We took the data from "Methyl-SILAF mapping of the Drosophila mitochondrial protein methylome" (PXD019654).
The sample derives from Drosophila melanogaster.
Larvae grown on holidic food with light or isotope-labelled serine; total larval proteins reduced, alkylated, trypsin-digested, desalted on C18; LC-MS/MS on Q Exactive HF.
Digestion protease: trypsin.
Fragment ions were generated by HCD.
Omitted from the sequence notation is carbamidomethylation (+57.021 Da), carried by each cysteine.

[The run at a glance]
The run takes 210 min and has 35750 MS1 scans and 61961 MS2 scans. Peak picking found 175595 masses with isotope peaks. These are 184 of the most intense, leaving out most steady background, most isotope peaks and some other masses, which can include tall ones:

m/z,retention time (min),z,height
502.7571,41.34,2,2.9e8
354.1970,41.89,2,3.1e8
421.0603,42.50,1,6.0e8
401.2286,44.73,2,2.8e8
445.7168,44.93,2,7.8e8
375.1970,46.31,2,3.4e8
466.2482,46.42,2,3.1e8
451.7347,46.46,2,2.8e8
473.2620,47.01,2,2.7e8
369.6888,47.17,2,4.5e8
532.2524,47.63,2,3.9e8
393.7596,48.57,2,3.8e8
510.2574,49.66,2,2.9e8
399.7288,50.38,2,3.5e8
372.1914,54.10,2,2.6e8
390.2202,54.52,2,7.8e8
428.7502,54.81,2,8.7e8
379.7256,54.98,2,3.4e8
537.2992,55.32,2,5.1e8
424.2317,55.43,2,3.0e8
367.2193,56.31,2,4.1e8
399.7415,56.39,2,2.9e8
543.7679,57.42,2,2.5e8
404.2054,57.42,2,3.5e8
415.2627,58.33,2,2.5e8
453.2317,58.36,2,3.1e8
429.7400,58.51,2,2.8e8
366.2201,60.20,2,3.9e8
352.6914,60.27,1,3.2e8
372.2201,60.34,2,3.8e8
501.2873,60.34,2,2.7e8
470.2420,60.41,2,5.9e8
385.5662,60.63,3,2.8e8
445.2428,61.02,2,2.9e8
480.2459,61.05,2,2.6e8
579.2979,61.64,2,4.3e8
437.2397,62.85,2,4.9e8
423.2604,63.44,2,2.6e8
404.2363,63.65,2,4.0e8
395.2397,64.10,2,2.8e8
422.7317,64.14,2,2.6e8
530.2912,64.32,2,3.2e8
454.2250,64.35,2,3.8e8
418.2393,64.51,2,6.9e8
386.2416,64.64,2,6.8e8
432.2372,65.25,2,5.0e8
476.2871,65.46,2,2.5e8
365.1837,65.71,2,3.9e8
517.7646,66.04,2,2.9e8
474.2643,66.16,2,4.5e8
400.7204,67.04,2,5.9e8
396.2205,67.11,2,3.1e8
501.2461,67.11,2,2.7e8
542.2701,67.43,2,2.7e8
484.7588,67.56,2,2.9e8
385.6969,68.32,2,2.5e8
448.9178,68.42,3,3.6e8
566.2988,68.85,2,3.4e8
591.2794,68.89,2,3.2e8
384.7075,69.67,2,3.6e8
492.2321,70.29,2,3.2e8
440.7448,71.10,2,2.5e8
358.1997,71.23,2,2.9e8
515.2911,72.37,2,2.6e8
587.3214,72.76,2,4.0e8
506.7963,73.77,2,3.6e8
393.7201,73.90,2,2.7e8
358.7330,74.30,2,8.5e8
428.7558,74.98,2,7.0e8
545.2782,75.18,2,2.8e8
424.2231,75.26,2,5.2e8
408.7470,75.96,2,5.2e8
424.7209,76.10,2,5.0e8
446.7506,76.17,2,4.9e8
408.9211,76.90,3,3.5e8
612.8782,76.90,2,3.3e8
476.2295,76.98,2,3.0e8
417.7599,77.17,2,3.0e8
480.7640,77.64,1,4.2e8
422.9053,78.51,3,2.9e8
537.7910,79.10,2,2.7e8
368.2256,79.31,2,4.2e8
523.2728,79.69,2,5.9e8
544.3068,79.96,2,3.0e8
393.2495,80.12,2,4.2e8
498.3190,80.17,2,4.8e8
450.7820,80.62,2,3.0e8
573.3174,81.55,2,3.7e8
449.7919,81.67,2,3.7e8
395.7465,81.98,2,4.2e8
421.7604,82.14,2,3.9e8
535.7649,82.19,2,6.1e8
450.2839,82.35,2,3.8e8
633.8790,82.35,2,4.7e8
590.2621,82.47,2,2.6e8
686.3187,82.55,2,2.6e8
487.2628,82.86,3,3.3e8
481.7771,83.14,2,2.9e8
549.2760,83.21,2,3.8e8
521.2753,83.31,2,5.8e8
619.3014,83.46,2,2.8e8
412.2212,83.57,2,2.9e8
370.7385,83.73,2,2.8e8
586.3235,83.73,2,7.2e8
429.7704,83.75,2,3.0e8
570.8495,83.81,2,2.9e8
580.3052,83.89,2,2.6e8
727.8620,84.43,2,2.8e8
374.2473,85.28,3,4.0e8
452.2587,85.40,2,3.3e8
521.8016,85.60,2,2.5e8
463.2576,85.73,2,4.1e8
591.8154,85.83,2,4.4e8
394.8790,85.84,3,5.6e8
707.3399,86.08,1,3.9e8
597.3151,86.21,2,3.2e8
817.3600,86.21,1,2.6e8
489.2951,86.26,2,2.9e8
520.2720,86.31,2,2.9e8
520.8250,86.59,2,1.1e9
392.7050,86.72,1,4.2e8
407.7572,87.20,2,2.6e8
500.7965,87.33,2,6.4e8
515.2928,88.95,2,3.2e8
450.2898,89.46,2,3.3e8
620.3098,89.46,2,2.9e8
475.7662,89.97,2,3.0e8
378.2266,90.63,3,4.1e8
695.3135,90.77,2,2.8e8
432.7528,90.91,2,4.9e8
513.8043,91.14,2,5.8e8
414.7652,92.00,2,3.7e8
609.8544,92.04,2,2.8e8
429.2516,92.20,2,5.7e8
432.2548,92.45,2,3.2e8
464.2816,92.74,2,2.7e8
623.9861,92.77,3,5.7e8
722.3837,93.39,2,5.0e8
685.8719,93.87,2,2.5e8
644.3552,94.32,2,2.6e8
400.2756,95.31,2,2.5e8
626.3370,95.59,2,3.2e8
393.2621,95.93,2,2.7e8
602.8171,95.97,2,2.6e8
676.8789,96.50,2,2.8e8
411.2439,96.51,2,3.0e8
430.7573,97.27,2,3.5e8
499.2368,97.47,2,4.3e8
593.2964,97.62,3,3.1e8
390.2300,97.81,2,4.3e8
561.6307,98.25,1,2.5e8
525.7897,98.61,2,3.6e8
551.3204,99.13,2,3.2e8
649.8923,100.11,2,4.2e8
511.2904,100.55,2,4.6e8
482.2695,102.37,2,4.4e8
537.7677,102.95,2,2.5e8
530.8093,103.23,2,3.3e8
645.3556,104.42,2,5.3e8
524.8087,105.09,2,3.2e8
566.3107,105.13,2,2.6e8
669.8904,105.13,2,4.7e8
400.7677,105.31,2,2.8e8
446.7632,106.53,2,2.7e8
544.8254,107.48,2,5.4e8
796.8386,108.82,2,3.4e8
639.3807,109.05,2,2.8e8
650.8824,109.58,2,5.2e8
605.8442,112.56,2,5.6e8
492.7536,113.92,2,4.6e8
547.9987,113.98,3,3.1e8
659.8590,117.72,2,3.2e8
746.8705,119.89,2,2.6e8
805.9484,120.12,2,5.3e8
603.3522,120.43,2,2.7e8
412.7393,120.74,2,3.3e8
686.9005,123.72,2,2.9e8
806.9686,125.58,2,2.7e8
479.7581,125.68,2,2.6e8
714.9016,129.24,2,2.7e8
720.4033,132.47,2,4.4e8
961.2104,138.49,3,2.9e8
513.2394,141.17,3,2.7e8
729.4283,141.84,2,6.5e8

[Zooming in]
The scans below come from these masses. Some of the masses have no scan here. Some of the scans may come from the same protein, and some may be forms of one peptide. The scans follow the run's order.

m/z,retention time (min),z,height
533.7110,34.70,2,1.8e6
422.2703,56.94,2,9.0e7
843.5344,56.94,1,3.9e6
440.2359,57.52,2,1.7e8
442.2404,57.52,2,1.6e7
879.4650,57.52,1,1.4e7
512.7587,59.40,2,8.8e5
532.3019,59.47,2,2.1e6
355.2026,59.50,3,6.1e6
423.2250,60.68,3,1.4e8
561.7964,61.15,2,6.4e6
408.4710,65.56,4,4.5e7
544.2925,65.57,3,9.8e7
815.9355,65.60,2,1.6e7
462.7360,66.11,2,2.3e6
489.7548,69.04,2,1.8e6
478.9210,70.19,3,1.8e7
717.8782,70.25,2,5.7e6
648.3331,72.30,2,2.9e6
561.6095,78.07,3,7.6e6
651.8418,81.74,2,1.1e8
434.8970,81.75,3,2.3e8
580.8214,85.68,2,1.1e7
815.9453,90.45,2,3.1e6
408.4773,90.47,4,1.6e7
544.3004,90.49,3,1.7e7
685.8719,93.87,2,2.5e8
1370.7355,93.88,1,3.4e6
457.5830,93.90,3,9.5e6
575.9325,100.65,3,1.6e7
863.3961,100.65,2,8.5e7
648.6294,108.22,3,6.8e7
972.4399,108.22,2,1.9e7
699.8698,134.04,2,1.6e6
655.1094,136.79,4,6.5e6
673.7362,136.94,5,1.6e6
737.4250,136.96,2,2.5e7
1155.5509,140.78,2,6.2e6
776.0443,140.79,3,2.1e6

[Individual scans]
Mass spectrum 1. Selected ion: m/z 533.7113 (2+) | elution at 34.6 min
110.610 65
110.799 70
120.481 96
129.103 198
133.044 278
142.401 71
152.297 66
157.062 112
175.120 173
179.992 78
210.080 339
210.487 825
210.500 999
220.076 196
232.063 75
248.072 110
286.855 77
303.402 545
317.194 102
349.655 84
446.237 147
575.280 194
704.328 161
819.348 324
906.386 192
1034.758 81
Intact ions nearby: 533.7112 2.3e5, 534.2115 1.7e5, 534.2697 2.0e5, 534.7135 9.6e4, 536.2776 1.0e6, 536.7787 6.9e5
Peptide call: CSDEEEAAR
Match probability: 0.99
Other contenders: nothing close
Source protein: Aspartate aminotransferase (Got2-RA, H5V866)
Assigned peaks:
ion	m/z
a1	133.044
y1	175.120
a2	220.076
b2	248.072
y3	317.194
y4	446.237
y5	575.280
y6	704.328
y7	819.348
y8	906.386

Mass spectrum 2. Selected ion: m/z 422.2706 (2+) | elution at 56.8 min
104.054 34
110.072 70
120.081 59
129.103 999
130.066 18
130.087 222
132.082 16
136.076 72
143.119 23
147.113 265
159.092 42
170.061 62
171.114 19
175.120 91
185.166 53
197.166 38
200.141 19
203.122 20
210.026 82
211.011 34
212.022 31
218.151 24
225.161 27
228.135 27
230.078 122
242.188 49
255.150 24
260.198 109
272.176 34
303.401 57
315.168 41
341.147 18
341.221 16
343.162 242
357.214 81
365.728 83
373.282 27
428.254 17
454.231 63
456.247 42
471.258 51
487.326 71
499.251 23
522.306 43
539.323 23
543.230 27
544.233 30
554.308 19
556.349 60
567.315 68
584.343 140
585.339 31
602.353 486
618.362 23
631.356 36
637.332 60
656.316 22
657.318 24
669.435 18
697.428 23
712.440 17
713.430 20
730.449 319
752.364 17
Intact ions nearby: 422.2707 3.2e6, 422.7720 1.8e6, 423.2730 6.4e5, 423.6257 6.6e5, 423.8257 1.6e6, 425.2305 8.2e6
Peptide call: LKDNLIK
Match probability: 0.99
Other contenders: nothing close
Source protein: Aspartate aminotransferase (Got2-RA, H5V866)
Assigned peaks:
ion	m/z
y1-H2O	129.103
y1-NH3	130.087
y1	147.113
internal NL-CO	200.141
b2-NH3	225.161
internal NL	228.135
internal DN	230.078
b2	242.188
y2	260.198
internal NLI	341.221
internal DNL	343.162
b3	357.214
y6++	365.728
y3	373.282
b4-NH3	454.231
internal DNLI	456.247
b4	471.258
y4	487.326
a5	556.349
b5-NH3	567.315
b5	584.343
y5	602.353
a6	669.435
b6	697.428
y6-H2O	712.440
y6	730.449

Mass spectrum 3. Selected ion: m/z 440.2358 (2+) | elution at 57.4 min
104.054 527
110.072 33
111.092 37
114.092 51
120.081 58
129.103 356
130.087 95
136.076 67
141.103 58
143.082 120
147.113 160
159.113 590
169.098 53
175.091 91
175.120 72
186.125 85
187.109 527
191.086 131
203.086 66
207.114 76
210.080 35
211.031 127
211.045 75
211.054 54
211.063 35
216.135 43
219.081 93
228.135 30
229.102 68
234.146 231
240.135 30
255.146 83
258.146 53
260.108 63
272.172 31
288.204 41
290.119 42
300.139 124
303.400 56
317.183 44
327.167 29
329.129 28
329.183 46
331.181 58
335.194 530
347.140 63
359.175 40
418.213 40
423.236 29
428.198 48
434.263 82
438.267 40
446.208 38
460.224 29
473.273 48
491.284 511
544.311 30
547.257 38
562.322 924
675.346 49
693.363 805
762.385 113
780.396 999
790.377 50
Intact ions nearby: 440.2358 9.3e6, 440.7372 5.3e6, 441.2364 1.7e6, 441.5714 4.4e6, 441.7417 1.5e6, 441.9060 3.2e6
Peptide call: VSMAGVTSK
Match probability: 0.99
Other contenders: nothing close
Source protein: Aspartate aminotransferase (Got2-RA, H5V866)
Assigned peaks:
ion	m/z
M immonium	104.054
y1-H2O	129.103
y1-NH3	130.087
y1	147.113
a2	159.113
b2-H2O	169.098
internal MA-CO	175.091
b2	187.109
internal SM-CO	191.086
internal MA	203.086
y2-H2O	216.135
internal SM	219.081
internal AGV	228.135
y2	234.146
internal GVT-H2O	240.135
internal GVT	258.146
internal MAG	260.108
internal SMA	290.119
b3-H2O	300.139
y3-H2O	317.183
internal AGVT	329.183
y3	335.194
internal SMAG	347.140
internal MAGV	359.175
a5	418.213
b5-H2O	428.198
y4	434.263
b5	446.208
y5-H2O	473.273
y5	491.284
y6-H2O	544.311
y6	562.322
y7-H2O	675.346
y7	693.363
y8-H2O	762.385
y8	780.396

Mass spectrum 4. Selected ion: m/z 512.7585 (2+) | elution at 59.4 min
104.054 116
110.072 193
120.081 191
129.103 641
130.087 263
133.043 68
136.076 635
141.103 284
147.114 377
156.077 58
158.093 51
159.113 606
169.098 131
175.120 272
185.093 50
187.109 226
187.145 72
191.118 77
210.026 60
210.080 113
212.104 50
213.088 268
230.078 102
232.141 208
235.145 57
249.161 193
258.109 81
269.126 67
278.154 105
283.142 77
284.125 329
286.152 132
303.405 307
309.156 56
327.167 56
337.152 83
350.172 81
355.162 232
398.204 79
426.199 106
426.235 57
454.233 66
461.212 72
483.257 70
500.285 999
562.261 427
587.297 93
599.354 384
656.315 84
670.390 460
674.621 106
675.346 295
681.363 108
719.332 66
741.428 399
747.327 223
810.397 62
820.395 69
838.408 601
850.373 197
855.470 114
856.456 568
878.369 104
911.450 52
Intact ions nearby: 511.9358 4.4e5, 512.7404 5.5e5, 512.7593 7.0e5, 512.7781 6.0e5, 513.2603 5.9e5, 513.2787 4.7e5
Peptide call: SVYLTNDGR
Match probability: 0.99
Other contenders: nothing close
Source protein: Aspartate aminotransferase (Got2-RA, H5V866)
Assigned peaks:
ion	m/z
Y immonium	136.076
y1-NH3	158.093
a2	159.113
b2-H2O	169.098
y1	175.120
b2	187.109
y2	232.141
b3	350.172
y4	461.212
y5	562.261
y6	675.346
y7-H2O	820.395
y7	838.408

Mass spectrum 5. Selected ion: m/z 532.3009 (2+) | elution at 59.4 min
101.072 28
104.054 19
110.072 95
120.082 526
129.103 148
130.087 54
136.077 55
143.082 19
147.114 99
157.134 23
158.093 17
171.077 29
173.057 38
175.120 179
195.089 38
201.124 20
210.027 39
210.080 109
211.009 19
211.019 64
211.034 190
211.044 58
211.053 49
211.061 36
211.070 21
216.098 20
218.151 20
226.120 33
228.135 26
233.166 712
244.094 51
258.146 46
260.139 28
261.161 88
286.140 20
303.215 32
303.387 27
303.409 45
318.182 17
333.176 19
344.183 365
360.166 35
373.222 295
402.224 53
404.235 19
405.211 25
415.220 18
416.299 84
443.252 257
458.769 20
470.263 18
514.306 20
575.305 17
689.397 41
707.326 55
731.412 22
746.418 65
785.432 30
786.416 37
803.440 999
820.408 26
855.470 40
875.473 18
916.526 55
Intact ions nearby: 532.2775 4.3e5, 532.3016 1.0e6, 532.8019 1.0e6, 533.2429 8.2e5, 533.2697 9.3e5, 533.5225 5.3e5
Peptide call: FIGGGTDIKR
Match probability: 0.99
Other contenders: nothing close
Source protein: Glutaredoxin-2, mitochondrial (Grx1, Q9VVT6)
Assigned peaks:
ion	m/z
F immonium	120.082
y1-NH3	158.093
y1	175.120
internal GGT	216.098
internal IGG	228.135
a2	233.166
b2	261.161
y2	303.215
b3	318.182
y8++	402.224
y3	416.299
y9++	458.769
y4-NH3	514.306
y6	689.397
y7	746.418
y8-H2O	785.432
y8-NH3	786.416
y8	803.440
y9	916.526

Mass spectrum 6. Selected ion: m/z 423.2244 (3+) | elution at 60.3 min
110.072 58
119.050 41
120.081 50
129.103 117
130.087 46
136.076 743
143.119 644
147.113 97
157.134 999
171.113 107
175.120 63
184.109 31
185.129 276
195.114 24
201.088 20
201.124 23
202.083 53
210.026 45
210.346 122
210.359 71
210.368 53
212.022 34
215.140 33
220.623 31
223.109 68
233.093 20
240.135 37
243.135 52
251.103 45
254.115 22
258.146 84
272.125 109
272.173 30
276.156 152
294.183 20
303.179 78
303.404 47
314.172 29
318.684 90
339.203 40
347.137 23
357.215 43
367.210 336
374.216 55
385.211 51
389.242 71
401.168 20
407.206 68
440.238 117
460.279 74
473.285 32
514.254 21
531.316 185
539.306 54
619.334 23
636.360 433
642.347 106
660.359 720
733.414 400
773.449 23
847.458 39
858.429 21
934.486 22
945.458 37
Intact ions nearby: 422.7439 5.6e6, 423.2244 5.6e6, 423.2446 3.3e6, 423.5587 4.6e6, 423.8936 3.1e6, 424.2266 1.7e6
Peptide call: GLYSNPPVHGAR
Match probability: 0.99
Other contenders: nothing close
Source protein: Aspartate aminotransferase (Got2-RA, H5V866)
Assigned peaks:
ion	m/z
H immonium	110.072
Y immonium	136.076
a2	143.119
b2	171.113
y1	175.120
internal PP	195.114
internal SN	202.083
y4++	220.623
internal YS-CO	223.109
internal YS-H2O	233.093
internal YS	251.103
internal PPV	294.183
y3	303.179
y6++	318.684
y7++	367.210
y4	440.238
y5	539.306
y6-NH3	619.334
y6	636.360
y7	733.414
y8	847.458
y9	934.486

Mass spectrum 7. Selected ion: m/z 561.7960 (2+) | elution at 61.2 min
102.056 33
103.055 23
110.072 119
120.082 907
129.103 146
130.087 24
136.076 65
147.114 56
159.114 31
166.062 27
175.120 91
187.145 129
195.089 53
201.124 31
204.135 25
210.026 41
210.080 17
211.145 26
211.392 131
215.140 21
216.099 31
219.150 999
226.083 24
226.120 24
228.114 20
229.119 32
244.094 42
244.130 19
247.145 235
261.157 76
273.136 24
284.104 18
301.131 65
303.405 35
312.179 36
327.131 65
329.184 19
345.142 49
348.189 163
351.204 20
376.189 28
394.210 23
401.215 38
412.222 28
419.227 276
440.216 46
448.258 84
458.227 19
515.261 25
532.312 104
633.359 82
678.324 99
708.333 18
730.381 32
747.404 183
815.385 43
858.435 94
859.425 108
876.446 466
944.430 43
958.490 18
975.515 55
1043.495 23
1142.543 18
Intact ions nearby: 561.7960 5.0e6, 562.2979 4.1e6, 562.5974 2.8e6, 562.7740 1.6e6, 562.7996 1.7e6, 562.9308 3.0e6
Peptide call: FVENTIASNK
Match probability: 0.99
Other contenders: nothing close
Source protein: Glutaredoxin-2, mitochondrial (Grx1, Q9VVT6)
Assigned peaks:
ion	m/z
E immonium	102.056
F immonium	120.082
y1-H2O	129.103
y1-NH3	130.087
y1	147.114
internal TI-CO	187.145
internal VE-CO	201.124
internal TI	215.140
internal NT	216.099
a2	219.150
internal EN-H2O	226.083
internal VE	229.119
internal EN	244.094
y2-NH3	244.130
b2	247.145
y2	261.157
internal ENT-H2O	327.131
internal NTI	329.184
internal ENT	345.142
y3	348.189
b3	376.189
y4-H2O	401.215
y4	419.227
internal ENTI	458.227
y5	532.312
y6	633.359
y7-NH3	730.381
y7	747.404
y8-H2O	858.435
y8-NH3	859.425
y8	876.446
y9-NH3	958.490
y9	975.515

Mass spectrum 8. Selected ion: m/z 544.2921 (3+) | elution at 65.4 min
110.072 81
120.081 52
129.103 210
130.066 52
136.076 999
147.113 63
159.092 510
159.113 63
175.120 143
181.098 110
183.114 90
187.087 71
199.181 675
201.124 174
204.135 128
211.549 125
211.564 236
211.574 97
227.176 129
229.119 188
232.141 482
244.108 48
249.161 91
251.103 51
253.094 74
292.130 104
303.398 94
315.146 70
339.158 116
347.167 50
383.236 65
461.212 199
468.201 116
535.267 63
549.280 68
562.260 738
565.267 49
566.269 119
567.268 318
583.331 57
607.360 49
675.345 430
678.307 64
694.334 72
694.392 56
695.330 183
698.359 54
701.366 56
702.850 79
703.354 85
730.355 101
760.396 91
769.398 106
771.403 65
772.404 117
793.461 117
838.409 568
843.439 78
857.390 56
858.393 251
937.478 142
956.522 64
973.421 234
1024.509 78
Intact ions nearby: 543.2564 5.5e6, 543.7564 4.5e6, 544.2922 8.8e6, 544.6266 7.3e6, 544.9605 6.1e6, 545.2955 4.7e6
Compared with scan 4, this peptide measures about 606.35 Da heavier. The peaks in common include scan 4's y1, y2, y4, y5, y6 and y7. Moved by the same mass: that scan's b2 to 793.461 (b7 here), b3 to 956.522 (b8 here).
Peptide call: LIKDHSVYLTNDGR
Match probability: 0.99
Other contenders: nothing close
Source protein: Aspartate aminotransferase (Got2-RA, H5V866)
Assigned peaks:
ion	m/z
H immonium	110.072
Y immonium	136.076
y1	175.120
a2	199.181
b2	227.176
y2	232.141
internal DH	253.094
y3	347.167
y4	461.212
y5	562.260
b5	607.360
y6	675.345
y12-NH3++	694.334
b6	694.392
y12++	702.850
y12++ isotope	703.354
b7	793.461
y7	838.409
y8	937.478
b8	956.522
y9	1024.509

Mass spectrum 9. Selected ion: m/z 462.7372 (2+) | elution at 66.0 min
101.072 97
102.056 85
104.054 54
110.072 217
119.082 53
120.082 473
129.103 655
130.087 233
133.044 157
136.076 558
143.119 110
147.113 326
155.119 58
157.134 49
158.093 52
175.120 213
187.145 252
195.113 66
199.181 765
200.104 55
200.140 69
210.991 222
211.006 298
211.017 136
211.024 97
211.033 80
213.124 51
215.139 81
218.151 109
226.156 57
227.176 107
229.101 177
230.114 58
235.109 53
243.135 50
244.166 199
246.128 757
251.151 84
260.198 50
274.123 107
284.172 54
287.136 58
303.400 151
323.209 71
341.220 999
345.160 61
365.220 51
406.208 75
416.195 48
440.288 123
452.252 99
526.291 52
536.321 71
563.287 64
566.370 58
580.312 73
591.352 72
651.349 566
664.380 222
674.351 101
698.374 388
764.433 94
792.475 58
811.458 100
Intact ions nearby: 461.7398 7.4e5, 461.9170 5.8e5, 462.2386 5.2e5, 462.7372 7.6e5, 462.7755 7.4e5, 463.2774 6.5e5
Peptide call: CLAQSFAK
Match probability: 0.99
Other contenders: nothing close
Source protein: Aspartate aminotransferase (Got2-RA, H5V866)
Assigned peaks:
ion	m/z
Q immonium	101.072
F immonium	120.082
y1-H2O	129.103
y1-NH3	130.087
a1	133.044
y1	147.113
y2-H2O	200.140
y2	218.151
a2	246.128
b2	274.123
internal AQS	287.136
b3	345.160
y3	365.220
y4	452.252
y5-NH3	563.287
y5	580.312
y6	651.349
y7	764.433

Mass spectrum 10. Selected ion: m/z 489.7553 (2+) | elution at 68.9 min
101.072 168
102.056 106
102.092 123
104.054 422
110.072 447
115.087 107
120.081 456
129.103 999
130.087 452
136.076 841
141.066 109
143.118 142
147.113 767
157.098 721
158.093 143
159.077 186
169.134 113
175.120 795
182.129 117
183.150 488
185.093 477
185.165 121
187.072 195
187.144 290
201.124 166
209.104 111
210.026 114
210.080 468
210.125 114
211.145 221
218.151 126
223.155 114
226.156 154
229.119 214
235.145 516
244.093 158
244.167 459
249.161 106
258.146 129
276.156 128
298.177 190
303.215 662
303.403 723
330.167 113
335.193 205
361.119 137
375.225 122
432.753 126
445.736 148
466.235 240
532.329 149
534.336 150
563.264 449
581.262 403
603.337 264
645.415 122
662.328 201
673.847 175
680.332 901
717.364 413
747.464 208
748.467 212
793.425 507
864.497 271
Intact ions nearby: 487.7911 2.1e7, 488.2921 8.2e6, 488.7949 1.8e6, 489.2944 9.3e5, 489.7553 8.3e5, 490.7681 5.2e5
Peptide call: SPIVDMSTK selected as M+1
Match probability: 0.99
Other contenders: nothing close
Source protein: Glutaredoxin-2, mitochondrial (Grx1, Q9VVT6)
Assigned peaks:
ion	m/z
M immonium	104.054
y1-H2O	129.103
y1-NH3	130.087
y1	147.113
a2	157.098
b2	185.093
b3	298.177
y3	335.193
y8++	445.736
y4	466.235
y5	581.262
y6	680.332

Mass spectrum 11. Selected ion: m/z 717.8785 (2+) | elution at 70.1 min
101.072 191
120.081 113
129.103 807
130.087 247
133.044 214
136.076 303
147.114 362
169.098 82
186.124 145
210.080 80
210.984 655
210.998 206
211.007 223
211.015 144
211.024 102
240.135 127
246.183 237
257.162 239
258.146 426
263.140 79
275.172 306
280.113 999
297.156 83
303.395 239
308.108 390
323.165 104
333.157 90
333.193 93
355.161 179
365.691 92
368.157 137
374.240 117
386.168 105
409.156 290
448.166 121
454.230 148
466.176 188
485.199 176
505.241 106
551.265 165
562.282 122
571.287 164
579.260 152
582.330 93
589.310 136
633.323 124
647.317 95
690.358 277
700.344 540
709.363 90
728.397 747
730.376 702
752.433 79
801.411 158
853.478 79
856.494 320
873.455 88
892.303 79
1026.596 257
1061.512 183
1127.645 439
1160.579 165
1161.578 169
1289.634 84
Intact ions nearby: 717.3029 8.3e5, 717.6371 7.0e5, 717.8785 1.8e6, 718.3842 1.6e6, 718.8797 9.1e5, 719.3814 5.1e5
Peptide call: CFTGLKPEQVQK
Match probability: 0.99
Other contenders: nothing close
Source protein: Aspartate aminotransferase (Got2-RA, H5V866)
Assigned peaks:
ion	m/z
Q immonium	101.072
F immonium	120.081
y1-H2O	129.103
y1-NH3	130.087
a1	133.044
y1	147.114
y2-H2O	257.162
y2-NH3	258.146
y2	275.172
a2	280.113
b2	308.108
internal PEQ	355.161
y3	374.240
b3	409.156
b4-H2O	448.166
internal PEQV	454.230
b4	466.176
a5	551.265
b5	579.260
p-NH3++	709.363
y6	728.397
y7	856.494
y9	1026.596
b9	1061.512
y10	1127.645
b10	1160.579
b10 isotope	1161.578

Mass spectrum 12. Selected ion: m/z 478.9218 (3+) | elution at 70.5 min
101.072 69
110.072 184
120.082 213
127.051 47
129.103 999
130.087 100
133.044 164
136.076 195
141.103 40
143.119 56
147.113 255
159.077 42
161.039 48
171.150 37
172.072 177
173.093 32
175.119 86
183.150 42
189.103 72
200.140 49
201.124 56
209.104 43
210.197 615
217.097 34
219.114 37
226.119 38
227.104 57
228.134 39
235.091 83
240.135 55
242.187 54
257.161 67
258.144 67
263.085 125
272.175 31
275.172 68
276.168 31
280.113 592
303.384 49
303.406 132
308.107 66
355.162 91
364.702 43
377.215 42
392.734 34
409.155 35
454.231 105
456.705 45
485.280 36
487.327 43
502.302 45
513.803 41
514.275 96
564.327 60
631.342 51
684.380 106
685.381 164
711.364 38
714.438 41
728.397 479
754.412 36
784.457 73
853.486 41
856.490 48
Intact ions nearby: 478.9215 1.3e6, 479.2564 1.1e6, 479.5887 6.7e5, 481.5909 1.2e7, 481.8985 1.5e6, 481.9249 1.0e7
The same neutral mass as scan 11, in a different charge state and at about the same time. Shared peaks include scan 11's b2, b3, y1, y2, y6 and y7.
Peptide call: CFTGLKPEQVQK
Match probability: 0.99
Other contenders: nothing close
Source protein: Aspartate aminotransferase (Got2-RA, H5V866)
Assigned peaks:
ion	m/z
Q immonium	101.072
F immonium	120.082
y1-H2O	129.103
y1-NH3	130.087
a1	133.044
y1	147.113
y2-H2O	257.161
y2-NH3	258.144
y2	275.172
a2	280.113
b2	308.107
internal PEQ	355.162
y6++	364.702
b3	409.155
internal PEQV	454.231
y4	502.302
y9++	513.803
y10++	564.327
y5	631.342
y6-NH3	711.364
y6	728.397
y7	856.490

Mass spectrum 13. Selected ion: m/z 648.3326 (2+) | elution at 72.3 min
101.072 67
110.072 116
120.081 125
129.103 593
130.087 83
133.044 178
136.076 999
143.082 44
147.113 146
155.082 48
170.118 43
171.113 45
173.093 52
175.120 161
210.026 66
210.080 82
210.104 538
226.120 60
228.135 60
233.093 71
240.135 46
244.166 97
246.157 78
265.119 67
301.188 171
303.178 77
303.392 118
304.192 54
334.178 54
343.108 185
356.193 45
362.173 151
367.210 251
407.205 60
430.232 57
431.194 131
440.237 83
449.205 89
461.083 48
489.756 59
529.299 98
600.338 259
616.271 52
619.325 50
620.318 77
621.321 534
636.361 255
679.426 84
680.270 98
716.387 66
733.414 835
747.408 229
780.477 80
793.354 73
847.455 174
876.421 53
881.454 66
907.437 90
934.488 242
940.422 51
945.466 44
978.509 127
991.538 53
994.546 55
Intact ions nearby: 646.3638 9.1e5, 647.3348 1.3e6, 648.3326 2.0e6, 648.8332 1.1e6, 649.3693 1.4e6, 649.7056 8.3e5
Compared with scan 6, the neutral mass is about 28.00 Da heavier. The peaks in common include that scan's y1, y3, y4, y6, y7, y7++, y8 and y9.
Peptide call: [Formyl]-GLYSNPPVHGAR
Match probability: 0.75
Other contenders: something else (prob. 0.25)
Source protein: Aspartate aminotransferase (Got2-RA, H5V866), if the peptide is right
Assigned peaks:
ion	m/z
H immonium	110.072
Y immonium	136.076
a2	171.113
y1	175.120
y2	246.157
y3	303.178
a3	334.178
b3	362.173
y7++	367.210
b4-H2O	431.194
y4	440.237
b4	449.205
y6	636.361
y7-NH3	716.387
y7	733.414
y8	847.455
y9	934.488

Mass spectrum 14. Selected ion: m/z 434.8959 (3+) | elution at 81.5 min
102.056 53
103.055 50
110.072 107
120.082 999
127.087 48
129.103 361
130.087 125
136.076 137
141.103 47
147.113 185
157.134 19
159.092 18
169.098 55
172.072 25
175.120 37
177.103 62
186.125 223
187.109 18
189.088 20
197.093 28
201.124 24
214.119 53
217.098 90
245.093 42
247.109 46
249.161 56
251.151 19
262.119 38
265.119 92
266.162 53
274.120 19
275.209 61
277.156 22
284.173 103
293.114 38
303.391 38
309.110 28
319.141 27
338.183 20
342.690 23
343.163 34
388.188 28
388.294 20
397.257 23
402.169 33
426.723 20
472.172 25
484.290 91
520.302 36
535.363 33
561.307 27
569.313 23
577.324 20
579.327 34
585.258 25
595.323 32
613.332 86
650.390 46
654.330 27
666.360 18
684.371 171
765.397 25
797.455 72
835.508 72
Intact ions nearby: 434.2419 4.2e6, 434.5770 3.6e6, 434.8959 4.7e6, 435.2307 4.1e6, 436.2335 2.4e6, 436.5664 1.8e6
Peptide call: NVEYLAESIHK
Match probability: 0.99
Other contenders: nothing close
Source protein: Aspartate aminotransferase (Got2-RA, H5V866)
Assigned peaks:
ion	m/z
E immonium	102.056
H immonium	110.072
y1-H2O	129.103
y1-NH3	130.087
Y immonium	136.076
y1	147.113
a2	186.125
b2-NH3	197.093
b2	214.119
y2-H2O	266.162
y2	284.173
internal SIH	338.183
y6++	342.690
b3	343.163
y3	397.257
y4	484.290
y5-H2O	595.323
y5	613.332
y6-H2O	666.360
y6	684.371
y7	797.455
Probably mixed in: FNGFGKDFIKK (3+), giving b2 262.119, y2 275.209, b3 319.141, y3 388.294, y4 535.363, y5 650.390, y7 835.508

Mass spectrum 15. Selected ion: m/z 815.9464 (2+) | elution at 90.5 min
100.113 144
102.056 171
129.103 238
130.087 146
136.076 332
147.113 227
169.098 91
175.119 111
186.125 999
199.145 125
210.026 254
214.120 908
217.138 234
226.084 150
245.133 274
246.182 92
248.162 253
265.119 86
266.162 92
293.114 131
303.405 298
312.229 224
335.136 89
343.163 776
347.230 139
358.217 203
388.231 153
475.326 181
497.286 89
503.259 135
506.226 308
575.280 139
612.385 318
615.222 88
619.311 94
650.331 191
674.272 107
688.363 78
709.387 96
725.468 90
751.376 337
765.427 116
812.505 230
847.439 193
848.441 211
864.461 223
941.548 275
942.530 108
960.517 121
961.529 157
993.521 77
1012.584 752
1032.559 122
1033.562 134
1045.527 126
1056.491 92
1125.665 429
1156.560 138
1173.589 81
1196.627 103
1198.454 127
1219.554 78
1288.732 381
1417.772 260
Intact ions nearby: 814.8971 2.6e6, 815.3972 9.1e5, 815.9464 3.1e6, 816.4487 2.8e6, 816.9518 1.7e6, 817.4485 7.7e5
Against scan 14, the neutral mass is about 328.21 Da heavier. The peaks in common include that scan's b2, b3 and y1. Moved by the same mass: scan 14's y2 to 612.385 (y5 here), y3 to 725.468 (y6 here), y4 to 812.505 (y7 here), y5 to 941.548 (y8 here), y6 to 1012.584 (y9 here).
Peptide call: NVEYLAESIHKVTK
Match probability: 0.99
Other contenders: nothing close
Source protein: Aspartate aminotransferase (Got2-RA, H5V866)
Assigned peaks:
ion	m/z
E immonium	102.056
y1-H2O	129.103
y1-NH3	130.087
Y immonium	136.076
y1	147.113
a2	186.125
b2	214.120
y2	248.162
internal EY-CO	265.119
internal HK	266.162
internal EY	293.114
b3	343.163
y3	347.230
y4	475.326
b4	506.226
y5	612.385
b5	619.311
y12++	709.387
y6	725.468
y7	812.505
y8	941.548
y9	1012.584
y10	1125.665
b10	1156.560
y11	1288.732
y12	1417.772

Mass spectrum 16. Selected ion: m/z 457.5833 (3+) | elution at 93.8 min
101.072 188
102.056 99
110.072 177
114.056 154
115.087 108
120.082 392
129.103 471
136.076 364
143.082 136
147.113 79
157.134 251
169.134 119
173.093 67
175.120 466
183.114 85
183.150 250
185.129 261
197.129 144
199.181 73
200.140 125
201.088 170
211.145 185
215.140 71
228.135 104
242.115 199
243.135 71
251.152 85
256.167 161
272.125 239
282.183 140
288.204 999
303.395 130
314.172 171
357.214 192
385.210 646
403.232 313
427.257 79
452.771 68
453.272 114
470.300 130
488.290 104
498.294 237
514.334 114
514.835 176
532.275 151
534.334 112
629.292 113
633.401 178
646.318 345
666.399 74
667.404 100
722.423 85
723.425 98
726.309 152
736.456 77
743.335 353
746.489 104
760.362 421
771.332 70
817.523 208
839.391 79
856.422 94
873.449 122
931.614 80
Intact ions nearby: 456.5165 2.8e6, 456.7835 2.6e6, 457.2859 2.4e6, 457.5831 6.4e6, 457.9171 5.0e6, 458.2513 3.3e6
Peptide call: IAAEILNNEDLR
Match probability: 0.99
Other contenders: nothing close
Source protein: Aspartate aminotransferase (Got2-RA, H5V866)
Assigned peaks:
ion	m/z
E immonium	102.056
internal AA-CO	115.087
internal AA	143.082
a2	157.134
internal AE-CO	173.093
y1	175.120
b2	185.129
internal LN-CO	200.140
internal AE	201.088
internal EI-CO	215.140
internal LN	228.135
internal EI	243.135
b3	256.167
internal AAE	272.125
y2	288.204
internal AEI	314.172
a4	357.214
b4	385.210
y3	403.232
internal AEIL	427.257
a5	470.300
b5	498.294
y4	532.275
y5-NH3	629.292
y5	646.318
y6-NH3	743.335
y6	760.362
y7-NH3	856.422
y7	873.449

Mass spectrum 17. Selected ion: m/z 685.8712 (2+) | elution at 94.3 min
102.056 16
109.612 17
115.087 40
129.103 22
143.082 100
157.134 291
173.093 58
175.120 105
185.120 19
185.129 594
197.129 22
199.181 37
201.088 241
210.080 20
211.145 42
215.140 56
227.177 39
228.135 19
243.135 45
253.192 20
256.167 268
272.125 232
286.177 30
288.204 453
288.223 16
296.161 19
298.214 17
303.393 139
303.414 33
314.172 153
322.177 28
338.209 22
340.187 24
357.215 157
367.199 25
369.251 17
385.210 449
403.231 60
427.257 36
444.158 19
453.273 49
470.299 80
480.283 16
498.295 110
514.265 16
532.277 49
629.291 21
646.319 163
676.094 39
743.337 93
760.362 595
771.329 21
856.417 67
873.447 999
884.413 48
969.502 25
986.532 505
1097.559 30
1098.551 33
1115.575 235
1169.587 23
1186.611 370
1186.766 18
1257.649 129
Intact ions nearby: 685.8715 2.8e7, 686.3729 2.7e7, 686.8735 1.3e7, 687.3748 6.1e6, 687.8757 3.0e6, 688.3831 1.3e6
The same neutral mass as scan 16, at another charge and at about the same time. The peaks in common include scan 16's b5, y1, y2, y3, y4, y5, y6 and y7.
Peptide call: IAAEILNNEDLR
Match probability: 0.99
Other contenders: nothing close
Source protein: Aspartate aminotransferase (Got2-RA, H5V866)
Assigned peaks:
ion	m/z
E immonium	102.056
internal AA-CO	115.087
internal AA	143.082
a2	157.134
internal AE-CO	173.093
y1	175.120
b2	185.129
internal IL-CO	199.181
internal AE	201.088
internal EI-CO	215.140
internal IL	227.177
internal LN	228.135
internal EI	243.135
b3	256.167
internal AAE	272.125
y2	288.204
internal AEI-H2O	296.161
internal AEI	314.172
a4	357.215
b4-H2O	367.199
b4	385.210
y3	403.231
internal AEIL	427.257
a5	470.299
b5-H2O	480.283
b5	498.295
y4-H2O	514.265
y4	532.277
y5-NH3	629.291
y5	646.319
y6-NH3	743.337
y6	760.362
y7-NH3	856.417
y7	873.447
y8-NH3	969.502
y8	986.532
y9-H2O	1097.559
y9-NH3	1098.551
y9	1115.575
y10-NH3	1169.587
y10	1186.611
y11	1257.649

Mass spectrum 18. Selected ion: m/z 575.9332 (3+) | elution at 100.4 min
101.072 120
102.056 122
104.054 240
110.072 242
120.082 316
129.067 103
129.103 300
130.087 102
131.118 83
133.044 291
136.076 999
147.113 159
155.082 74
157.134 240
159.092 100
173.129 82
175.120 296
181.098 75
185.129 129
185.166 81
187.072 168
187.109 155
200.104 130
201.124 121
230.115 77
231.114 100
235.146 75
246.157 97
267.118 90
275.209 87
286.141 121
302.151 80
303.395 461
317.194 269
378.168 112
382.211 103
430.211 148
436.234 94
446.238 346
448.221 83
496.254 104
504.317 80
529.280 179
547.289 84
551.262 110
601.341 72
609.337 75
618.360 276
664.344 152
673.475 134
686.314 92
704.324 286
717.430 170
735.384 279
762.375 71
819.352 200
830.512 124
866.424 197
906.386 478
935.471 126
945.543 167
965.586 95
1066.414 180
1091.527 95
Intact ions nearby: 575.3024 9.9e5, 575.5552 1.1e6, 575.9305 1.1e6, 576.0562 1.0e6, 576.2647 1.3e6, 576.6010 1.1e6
Compared with scan 1, this peptide measures about 659.37 Da heavier. Shared peaks include that scan's y1, y3, y4, y6, y7 and y8.
Peptide call: AGAFTVLCSDEEEAAR
Match probability: 0.99
Other contenders: nothing close
Source protein: Aspartate aminotransferase (Got2-RA, H5V866)
Assigned peaks:
ion	m/z
a2	101.072
E immonium	102.056
F immonium	120.082
b2	129.067
C(cam) immonium	133.044
y1	175.120
b3	200.104
y2	246.157
y3	317.194
b5-H2O	430.211
y4	446.238
b5	448.221
b6-H2O	529.280
b6	547.289
y6-H2O	686.314
y6	704.324
y7	819.352
y8	906.386
y9	1066.414

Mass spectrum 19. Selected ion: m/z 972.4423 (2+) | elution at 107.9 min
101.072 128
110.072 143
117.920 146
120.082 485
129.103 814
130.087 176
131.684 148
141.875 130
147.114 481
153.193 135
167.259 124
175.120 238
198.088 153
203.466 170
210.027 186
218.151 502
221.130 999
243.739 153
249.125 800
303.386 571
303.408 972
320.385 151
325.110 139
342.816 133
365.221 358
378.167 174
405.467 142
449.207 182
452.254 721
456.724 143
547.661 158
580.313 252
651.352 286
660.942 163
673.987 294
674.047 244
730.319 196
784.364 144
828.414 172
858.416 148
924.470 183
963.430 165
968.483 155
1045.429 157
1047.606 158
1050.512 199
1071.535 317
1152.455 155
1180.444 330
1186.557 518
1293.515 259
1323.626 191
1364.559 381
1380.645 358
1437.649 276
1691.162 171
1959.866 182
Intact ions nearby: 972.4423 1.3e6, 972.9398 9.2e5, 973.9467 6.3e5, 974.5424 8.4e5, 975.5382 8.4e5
Compared with scan 9, the neutral mass is about 1019.41 Da heavier. Shared peaks include scan 9's y1, y2, y3, y4, y5 and y6. Moved by the same mass: scan 9's b3 to 1364.559 (b12 here).
Peptide call: TFEADGHDFCLAQSFAK
Match probability: 0.99
Other contenders: nothing close
Source protein: Aspartate aminotransferase (Got2-RA, H5V866)
Assigned peaks:
ion	m/z
Q immonium	101.072
H immonium	110.072
F immonium	120.082
y1-H2O	129.103
y1-NH3	130.087
y1	147.114
y2	218.151
a2	221.130
b2	249.125
y3	365.221
b3	378.167
b4	449.207
y4	452.254
y5	580.313
y6	651.352
y8	924.470
p-H2O++	963.430
y9	1071.535
a10	1152.455
b10	1180.444
y10	1186.557
y11	1323.626
b12	1364.559
y12	1380.645

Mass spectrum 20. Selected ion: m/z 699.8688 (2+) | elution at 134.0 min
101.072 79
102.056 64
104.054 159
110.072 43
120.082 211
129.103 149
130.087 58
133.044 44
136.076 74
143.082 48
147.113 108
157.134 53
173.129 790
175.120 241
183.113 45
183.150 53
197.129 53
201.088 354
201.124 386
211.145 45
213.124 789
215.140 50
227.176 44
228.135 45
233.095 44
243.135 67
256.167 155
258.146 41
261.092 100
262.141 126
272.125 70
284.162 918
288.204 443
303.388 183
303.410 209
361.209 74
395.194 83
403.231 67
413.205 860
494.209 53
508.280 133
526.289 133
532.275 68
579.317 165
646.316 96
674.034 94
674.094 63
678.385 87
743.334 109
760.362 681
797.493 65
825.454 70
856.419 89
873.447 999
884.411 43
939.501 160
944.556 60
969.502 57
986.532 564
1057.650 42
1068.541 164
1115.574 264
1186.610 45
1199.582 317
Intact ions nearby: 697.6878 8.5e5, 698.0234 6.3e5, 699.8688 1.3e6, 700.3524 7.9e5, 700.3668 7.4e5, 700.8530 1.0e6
Relative to scan 16, this peptide measures about 27.99 Da heavier. Shared peaks include scan 16's y1, y2, y3, y4, y5, y6 and y7. Shifted by that mass: that scan's b2 to 213.124, b3 to 284.162, b4 to 413.205, b5 to 526.289.
Peptide call: [Formyl]-IAAEILNNEDLR
Match probability: 0.80
Other contenders: something else (prob. 0.20)
Source protein: Aspartate aminotransferase (Got2-RA, H5V866), if the peptide is right
Assigned peaks:
ion	m/z
E immonium	102.056
internal AA	143.082
y1	175.120
internal AE	201.088
b2	213.124
internal EI-CO	215.140
internal IL	227.176
internal LN	228.135
internal EI	243.135
a3	256.167
internal AAE	272.125
b3	284.162
y2	288.204
b4-H2O	395.194
y3	403.231
b4	413.205
b5-H2O	508.280
b5	526.289
y4	532.275
y5	646.316
y6-NH3	743.334
y6	760.362
y7-NH3	856.419
y7	873.447
y8-NH3	969.502
y8	986.532
y9	1115.574
y10	1186.610

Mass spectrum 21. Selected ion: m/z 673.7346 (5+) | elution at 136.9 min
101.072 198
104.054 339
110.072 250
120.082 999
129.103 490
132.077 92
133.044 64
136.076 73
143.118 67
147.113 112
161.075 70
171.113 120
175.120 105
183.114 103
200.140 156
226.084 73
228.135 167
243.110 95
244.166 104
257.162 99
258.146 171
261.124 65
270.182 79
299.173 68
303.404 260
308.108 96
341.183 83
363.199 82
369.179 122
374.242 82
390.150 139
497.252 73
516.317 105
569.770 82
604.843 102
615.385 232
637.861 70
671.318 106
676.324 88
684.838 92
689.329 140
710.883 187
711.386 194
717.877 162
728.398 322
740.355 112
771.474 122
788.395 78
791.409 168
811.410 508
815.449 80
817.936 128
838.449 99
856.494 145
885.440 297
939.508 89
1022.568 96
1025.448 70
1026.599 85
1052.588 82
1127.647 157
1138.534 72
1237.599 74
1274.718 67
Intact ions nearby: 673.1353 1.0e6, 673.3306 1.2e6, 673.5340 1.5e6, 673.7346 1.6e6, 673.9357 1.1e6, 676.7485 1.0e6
Peptide call: LGSSQNWDHIVNQIGMFCFTGLKPEQVQK selected as M+3
Match probability: 0.70
Other contenders: LGSSQNWDHIVNQ[Deamidated]IGMFCFTGLKPEQVQK selected as M+2 (prob. 0.10); LGSSQNWDHIVN[Deamidated]QIGMFCFTGLKPEQVQK selected as M+2 (prob. 0.05)
The extra dalton could be deamidation or an isotope peak.
Source protein: Aspartate aminotransferase (Got2-RA, H5V866)
Assigned peaks (top candidate):
ion	m/z
Q immonium	101.072
M immonium	104.054
H immonium	110.072
F immonium	120.082
y1-H2O	129.103
C(cam) immonium	133.044
a2	143.118
y1	147.113
b2	171.113
internal QV-CO	200.140
internal QV	228.135
internal QN	243.110
y2-H2O	257.162
b3	258.146
internal QIG	299.173
internal FC	308.108
y3	374.242
b10++	569.770
y11++	637.861
b12++	676.324
y12++	717.877
y6	728.398
b13++	740.355
y13++	791.409
y7	856.494
y15++	885.440
b9	1025.448
y9	1026.599
y10	1127.647
b10	1138.534
b11	1237.599
y11	1274.718

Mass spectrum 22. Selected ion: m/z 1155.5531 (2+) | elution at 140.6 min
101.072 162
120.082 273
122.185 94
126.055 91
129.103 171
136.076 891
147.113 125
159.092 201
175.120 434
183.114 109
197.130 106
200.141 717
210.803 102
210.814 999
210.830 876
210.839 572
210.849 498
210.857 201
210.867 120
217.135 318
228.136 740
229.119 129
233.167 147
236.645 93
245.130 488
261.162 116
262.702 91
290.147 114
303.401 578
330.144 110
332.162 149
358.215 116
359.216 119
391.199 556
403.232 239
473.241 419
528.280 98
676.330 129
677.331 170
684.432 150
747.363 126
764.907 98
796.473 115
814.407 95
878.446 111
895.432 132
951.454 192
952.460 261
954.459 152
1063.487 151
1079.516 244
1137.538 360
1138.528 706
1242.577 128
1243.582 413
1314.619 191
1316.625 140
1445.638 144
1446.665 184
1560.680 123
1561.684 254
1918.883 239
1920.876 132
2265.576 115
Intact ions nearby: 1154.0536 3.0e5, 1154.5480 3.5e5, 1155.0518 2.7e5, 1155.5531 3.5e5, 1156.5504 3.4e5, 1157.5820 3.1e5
Peptide call: NLYPFIDMAYQGFATGDIDR selected as M+3
Match probability: 0.55
Other contenders: NLYPFIDMAYQ[Deamidated]GFATGDIDR selected as M+2 (prob. 0.45)
The extra dalton could be deamidation or an isotope peak.
Source protein: Aspartate aminotransferase (Got2-RA, H5V866)
Assigned peaks (top candidate):
ion	m/z
Q immonium	101.072
F immonium	120.082
Y immonium	136.076
y1	175.120
a2	200.141
b2	228.136
y2	290.147
internal PFI	358.215
b3	391.199
y3	403.232
internal PFID	473.241
y6	676.330
y6 isotope	677.331
y7	747.363
y9	951.454
y9 isotope	952.460
y10	1079.516
y11	1242.577
y11 isotope	1243.582

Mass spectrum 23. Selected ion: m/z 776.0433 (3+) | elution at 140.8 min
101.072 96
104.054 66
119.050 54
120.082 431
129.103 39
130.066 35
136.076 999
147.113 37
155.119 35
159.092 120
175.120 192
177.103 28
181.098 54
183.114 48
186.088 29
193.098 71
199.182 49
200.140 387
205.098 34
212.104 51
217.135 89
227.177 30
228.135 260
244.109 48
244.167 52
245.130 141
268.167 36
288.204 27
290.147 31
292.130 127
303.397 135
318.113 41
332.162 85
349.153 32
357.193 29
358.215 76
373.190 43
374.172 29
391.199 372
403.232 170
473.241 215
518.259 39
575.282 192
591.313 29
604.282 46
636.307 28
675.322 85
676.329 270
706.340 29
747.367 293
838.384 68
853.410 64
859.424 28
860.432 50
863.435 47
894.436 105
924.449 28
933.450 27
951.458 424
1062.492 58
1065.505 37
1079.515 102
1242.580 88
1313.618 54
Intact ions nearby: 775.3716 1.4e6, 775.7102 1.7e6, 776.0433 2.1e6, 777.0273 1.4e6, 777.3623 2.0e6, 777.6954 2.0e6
Peptide call: NLYPFIDM[Oxidation]AYQGFATGDIDR selected as M+3
Match probability: 0.90
Other contenders: nothing close
Source protein: Aspartate aminotransferase (Got2-RA, H5V866)
Assigned peaks:
ion	m/z
Q immonium	101.072
M immonium	104.054
F immonium	120.082
Y immonium	136.076
y1	175.120
internal GF-CO	177.103
internal QG	186.088
a2	200.140
internal GF	205.098
internal PF-CO	217.135
b2	228.135
internal PF	245.130
y2	290.147
internal YQ	292.130
internal YQG	349.153
internal PFI	358.215
b3-H2O	373.190
b3-NH3	374.172
b3	391.199
y3	403.232
internal PFID	473.241
y4	518.259
y5	575.282
y6	676.329
y7	747.367
b7	863.435
y8	894.436
y9-H2O	933.450
y9	951.458
y10-NH3	1062.492
y10	1079.515
y11	1242.580
y12	1313.618

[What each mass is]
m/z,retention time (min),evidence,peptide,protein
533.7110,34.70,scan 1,CSDEEEAAR,Got2-RA
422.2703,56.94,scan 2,LKDNLIK,Got2-RA
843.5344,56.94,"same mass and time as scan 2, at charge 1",LKDNLIK,Got2-RA
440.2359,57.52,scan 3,VSMAGVTSK,Got2-RA
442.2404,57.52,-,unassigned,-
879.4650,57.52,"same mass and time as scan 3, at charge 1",VSMAGVTSK,Got2-RA
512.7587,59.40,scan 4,SVYLTNDGR,Got2-RA
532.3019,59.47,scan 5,FIGGGTDIKR,Grx1
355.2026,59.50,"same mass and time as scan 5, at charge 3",FIGGGTDIKR,Grx1
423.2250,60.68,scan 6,GLYSNPPVHGAR,Got2-RA
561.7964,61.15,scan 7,FVENTIASNK,Grx1
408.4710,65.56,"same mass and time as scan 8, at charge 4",LIKDHSVYLTNDGR,Got2-RA
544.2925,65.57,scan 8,LIKDHSVYLTNDGR,Got2-RA
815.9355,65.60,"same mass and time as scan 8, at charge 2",LIKDHSVYLTNDGR,Got2-RA
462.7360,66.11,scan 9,CLAQSFAK,Got2-RA
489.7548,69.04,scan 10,SPIVDMSTK selected as M+1,Grx1
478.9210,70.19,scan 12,CFTGLKPEQVQK,Got2-RA
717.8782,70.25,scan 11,CFTGLKPEQVQK,Got2-RA
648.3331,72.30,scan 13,[Formyl]-GLYSNPPVHGAR (uncertain),"Got2-RA, if the peptide is right"
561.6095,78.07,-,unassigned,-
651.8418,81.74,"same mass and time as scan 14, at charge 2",NVEYLAESIHK,Got2-RA
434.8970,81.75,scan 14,NVEYLAESIHK,Got2-RA
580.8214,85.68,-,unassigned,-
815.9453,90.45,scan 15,NVEYLAESIHKVTK,Got2-RA
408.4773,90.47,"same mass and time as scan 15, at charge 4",NVEYLAESIHKVTK,Got2-RA
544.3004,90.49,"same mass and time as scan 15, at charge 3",NVEYLAESIHKVTK,Got2-RA
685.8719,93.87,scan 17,IAAEILNNEDLR,Got2-RA
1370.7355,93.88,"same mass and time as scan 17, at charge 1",IAAEILNNEDLR,Got2-RA
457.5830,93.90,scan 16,IAAEILNNEDLR,Got2-RA
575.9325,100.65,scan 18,AGAFTVLCSDEEEAAR,Got2-RA
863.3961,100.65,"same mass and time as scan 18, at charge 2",AGAFTVLCSDEEEAAR,Got2-RA
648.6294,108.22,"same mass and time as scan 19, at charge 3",TFEADGHDFCLAQSFAK,Got2-RA
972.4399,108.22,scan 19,TFEADGHDFCLAQSFAK,Got2-RA
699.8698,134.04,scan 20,[Formyl]-IAAEILNNEDLR (uncertain),"Got2-RA, if the peptide is right"
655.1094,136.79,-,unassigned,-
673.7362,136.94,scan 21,LGSSQNWDHIVNQIGMFCFTGLKPEQVQK selected as M+3 (uncertain),Got2-RA
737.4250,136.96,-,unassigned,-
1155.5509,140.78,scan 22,NLYPFIDMAYQGFATGDIDR selected as M+3 (uncertain),Got2-RA
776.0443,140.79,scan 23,NLYPFIDM[Oxidation]AYQGFATGDIDR selected as M+3,Got2-RA

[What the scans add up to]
- Scans 1, 2, 3, 4, 6, 8, 9, 11, 12, 14, 15, 16, 17, 18, 19, 21, 22 and 23: 15 peptides of Aspartate aminotransferase (Got2-RA, H5V866). These scans cover residues 239-258, 265-281, 290-305, 316-339 and 360-432 of its 432 residues. Scans 13 and 20 may belong here too.
- Scans 5, 7 and 10: 3 peptides of Glutaredoxin-2, mitochondrial (Grx1, Q9VVT6). These scans cover residues 10-18, 22-31 and 93-102 of its 114 residues.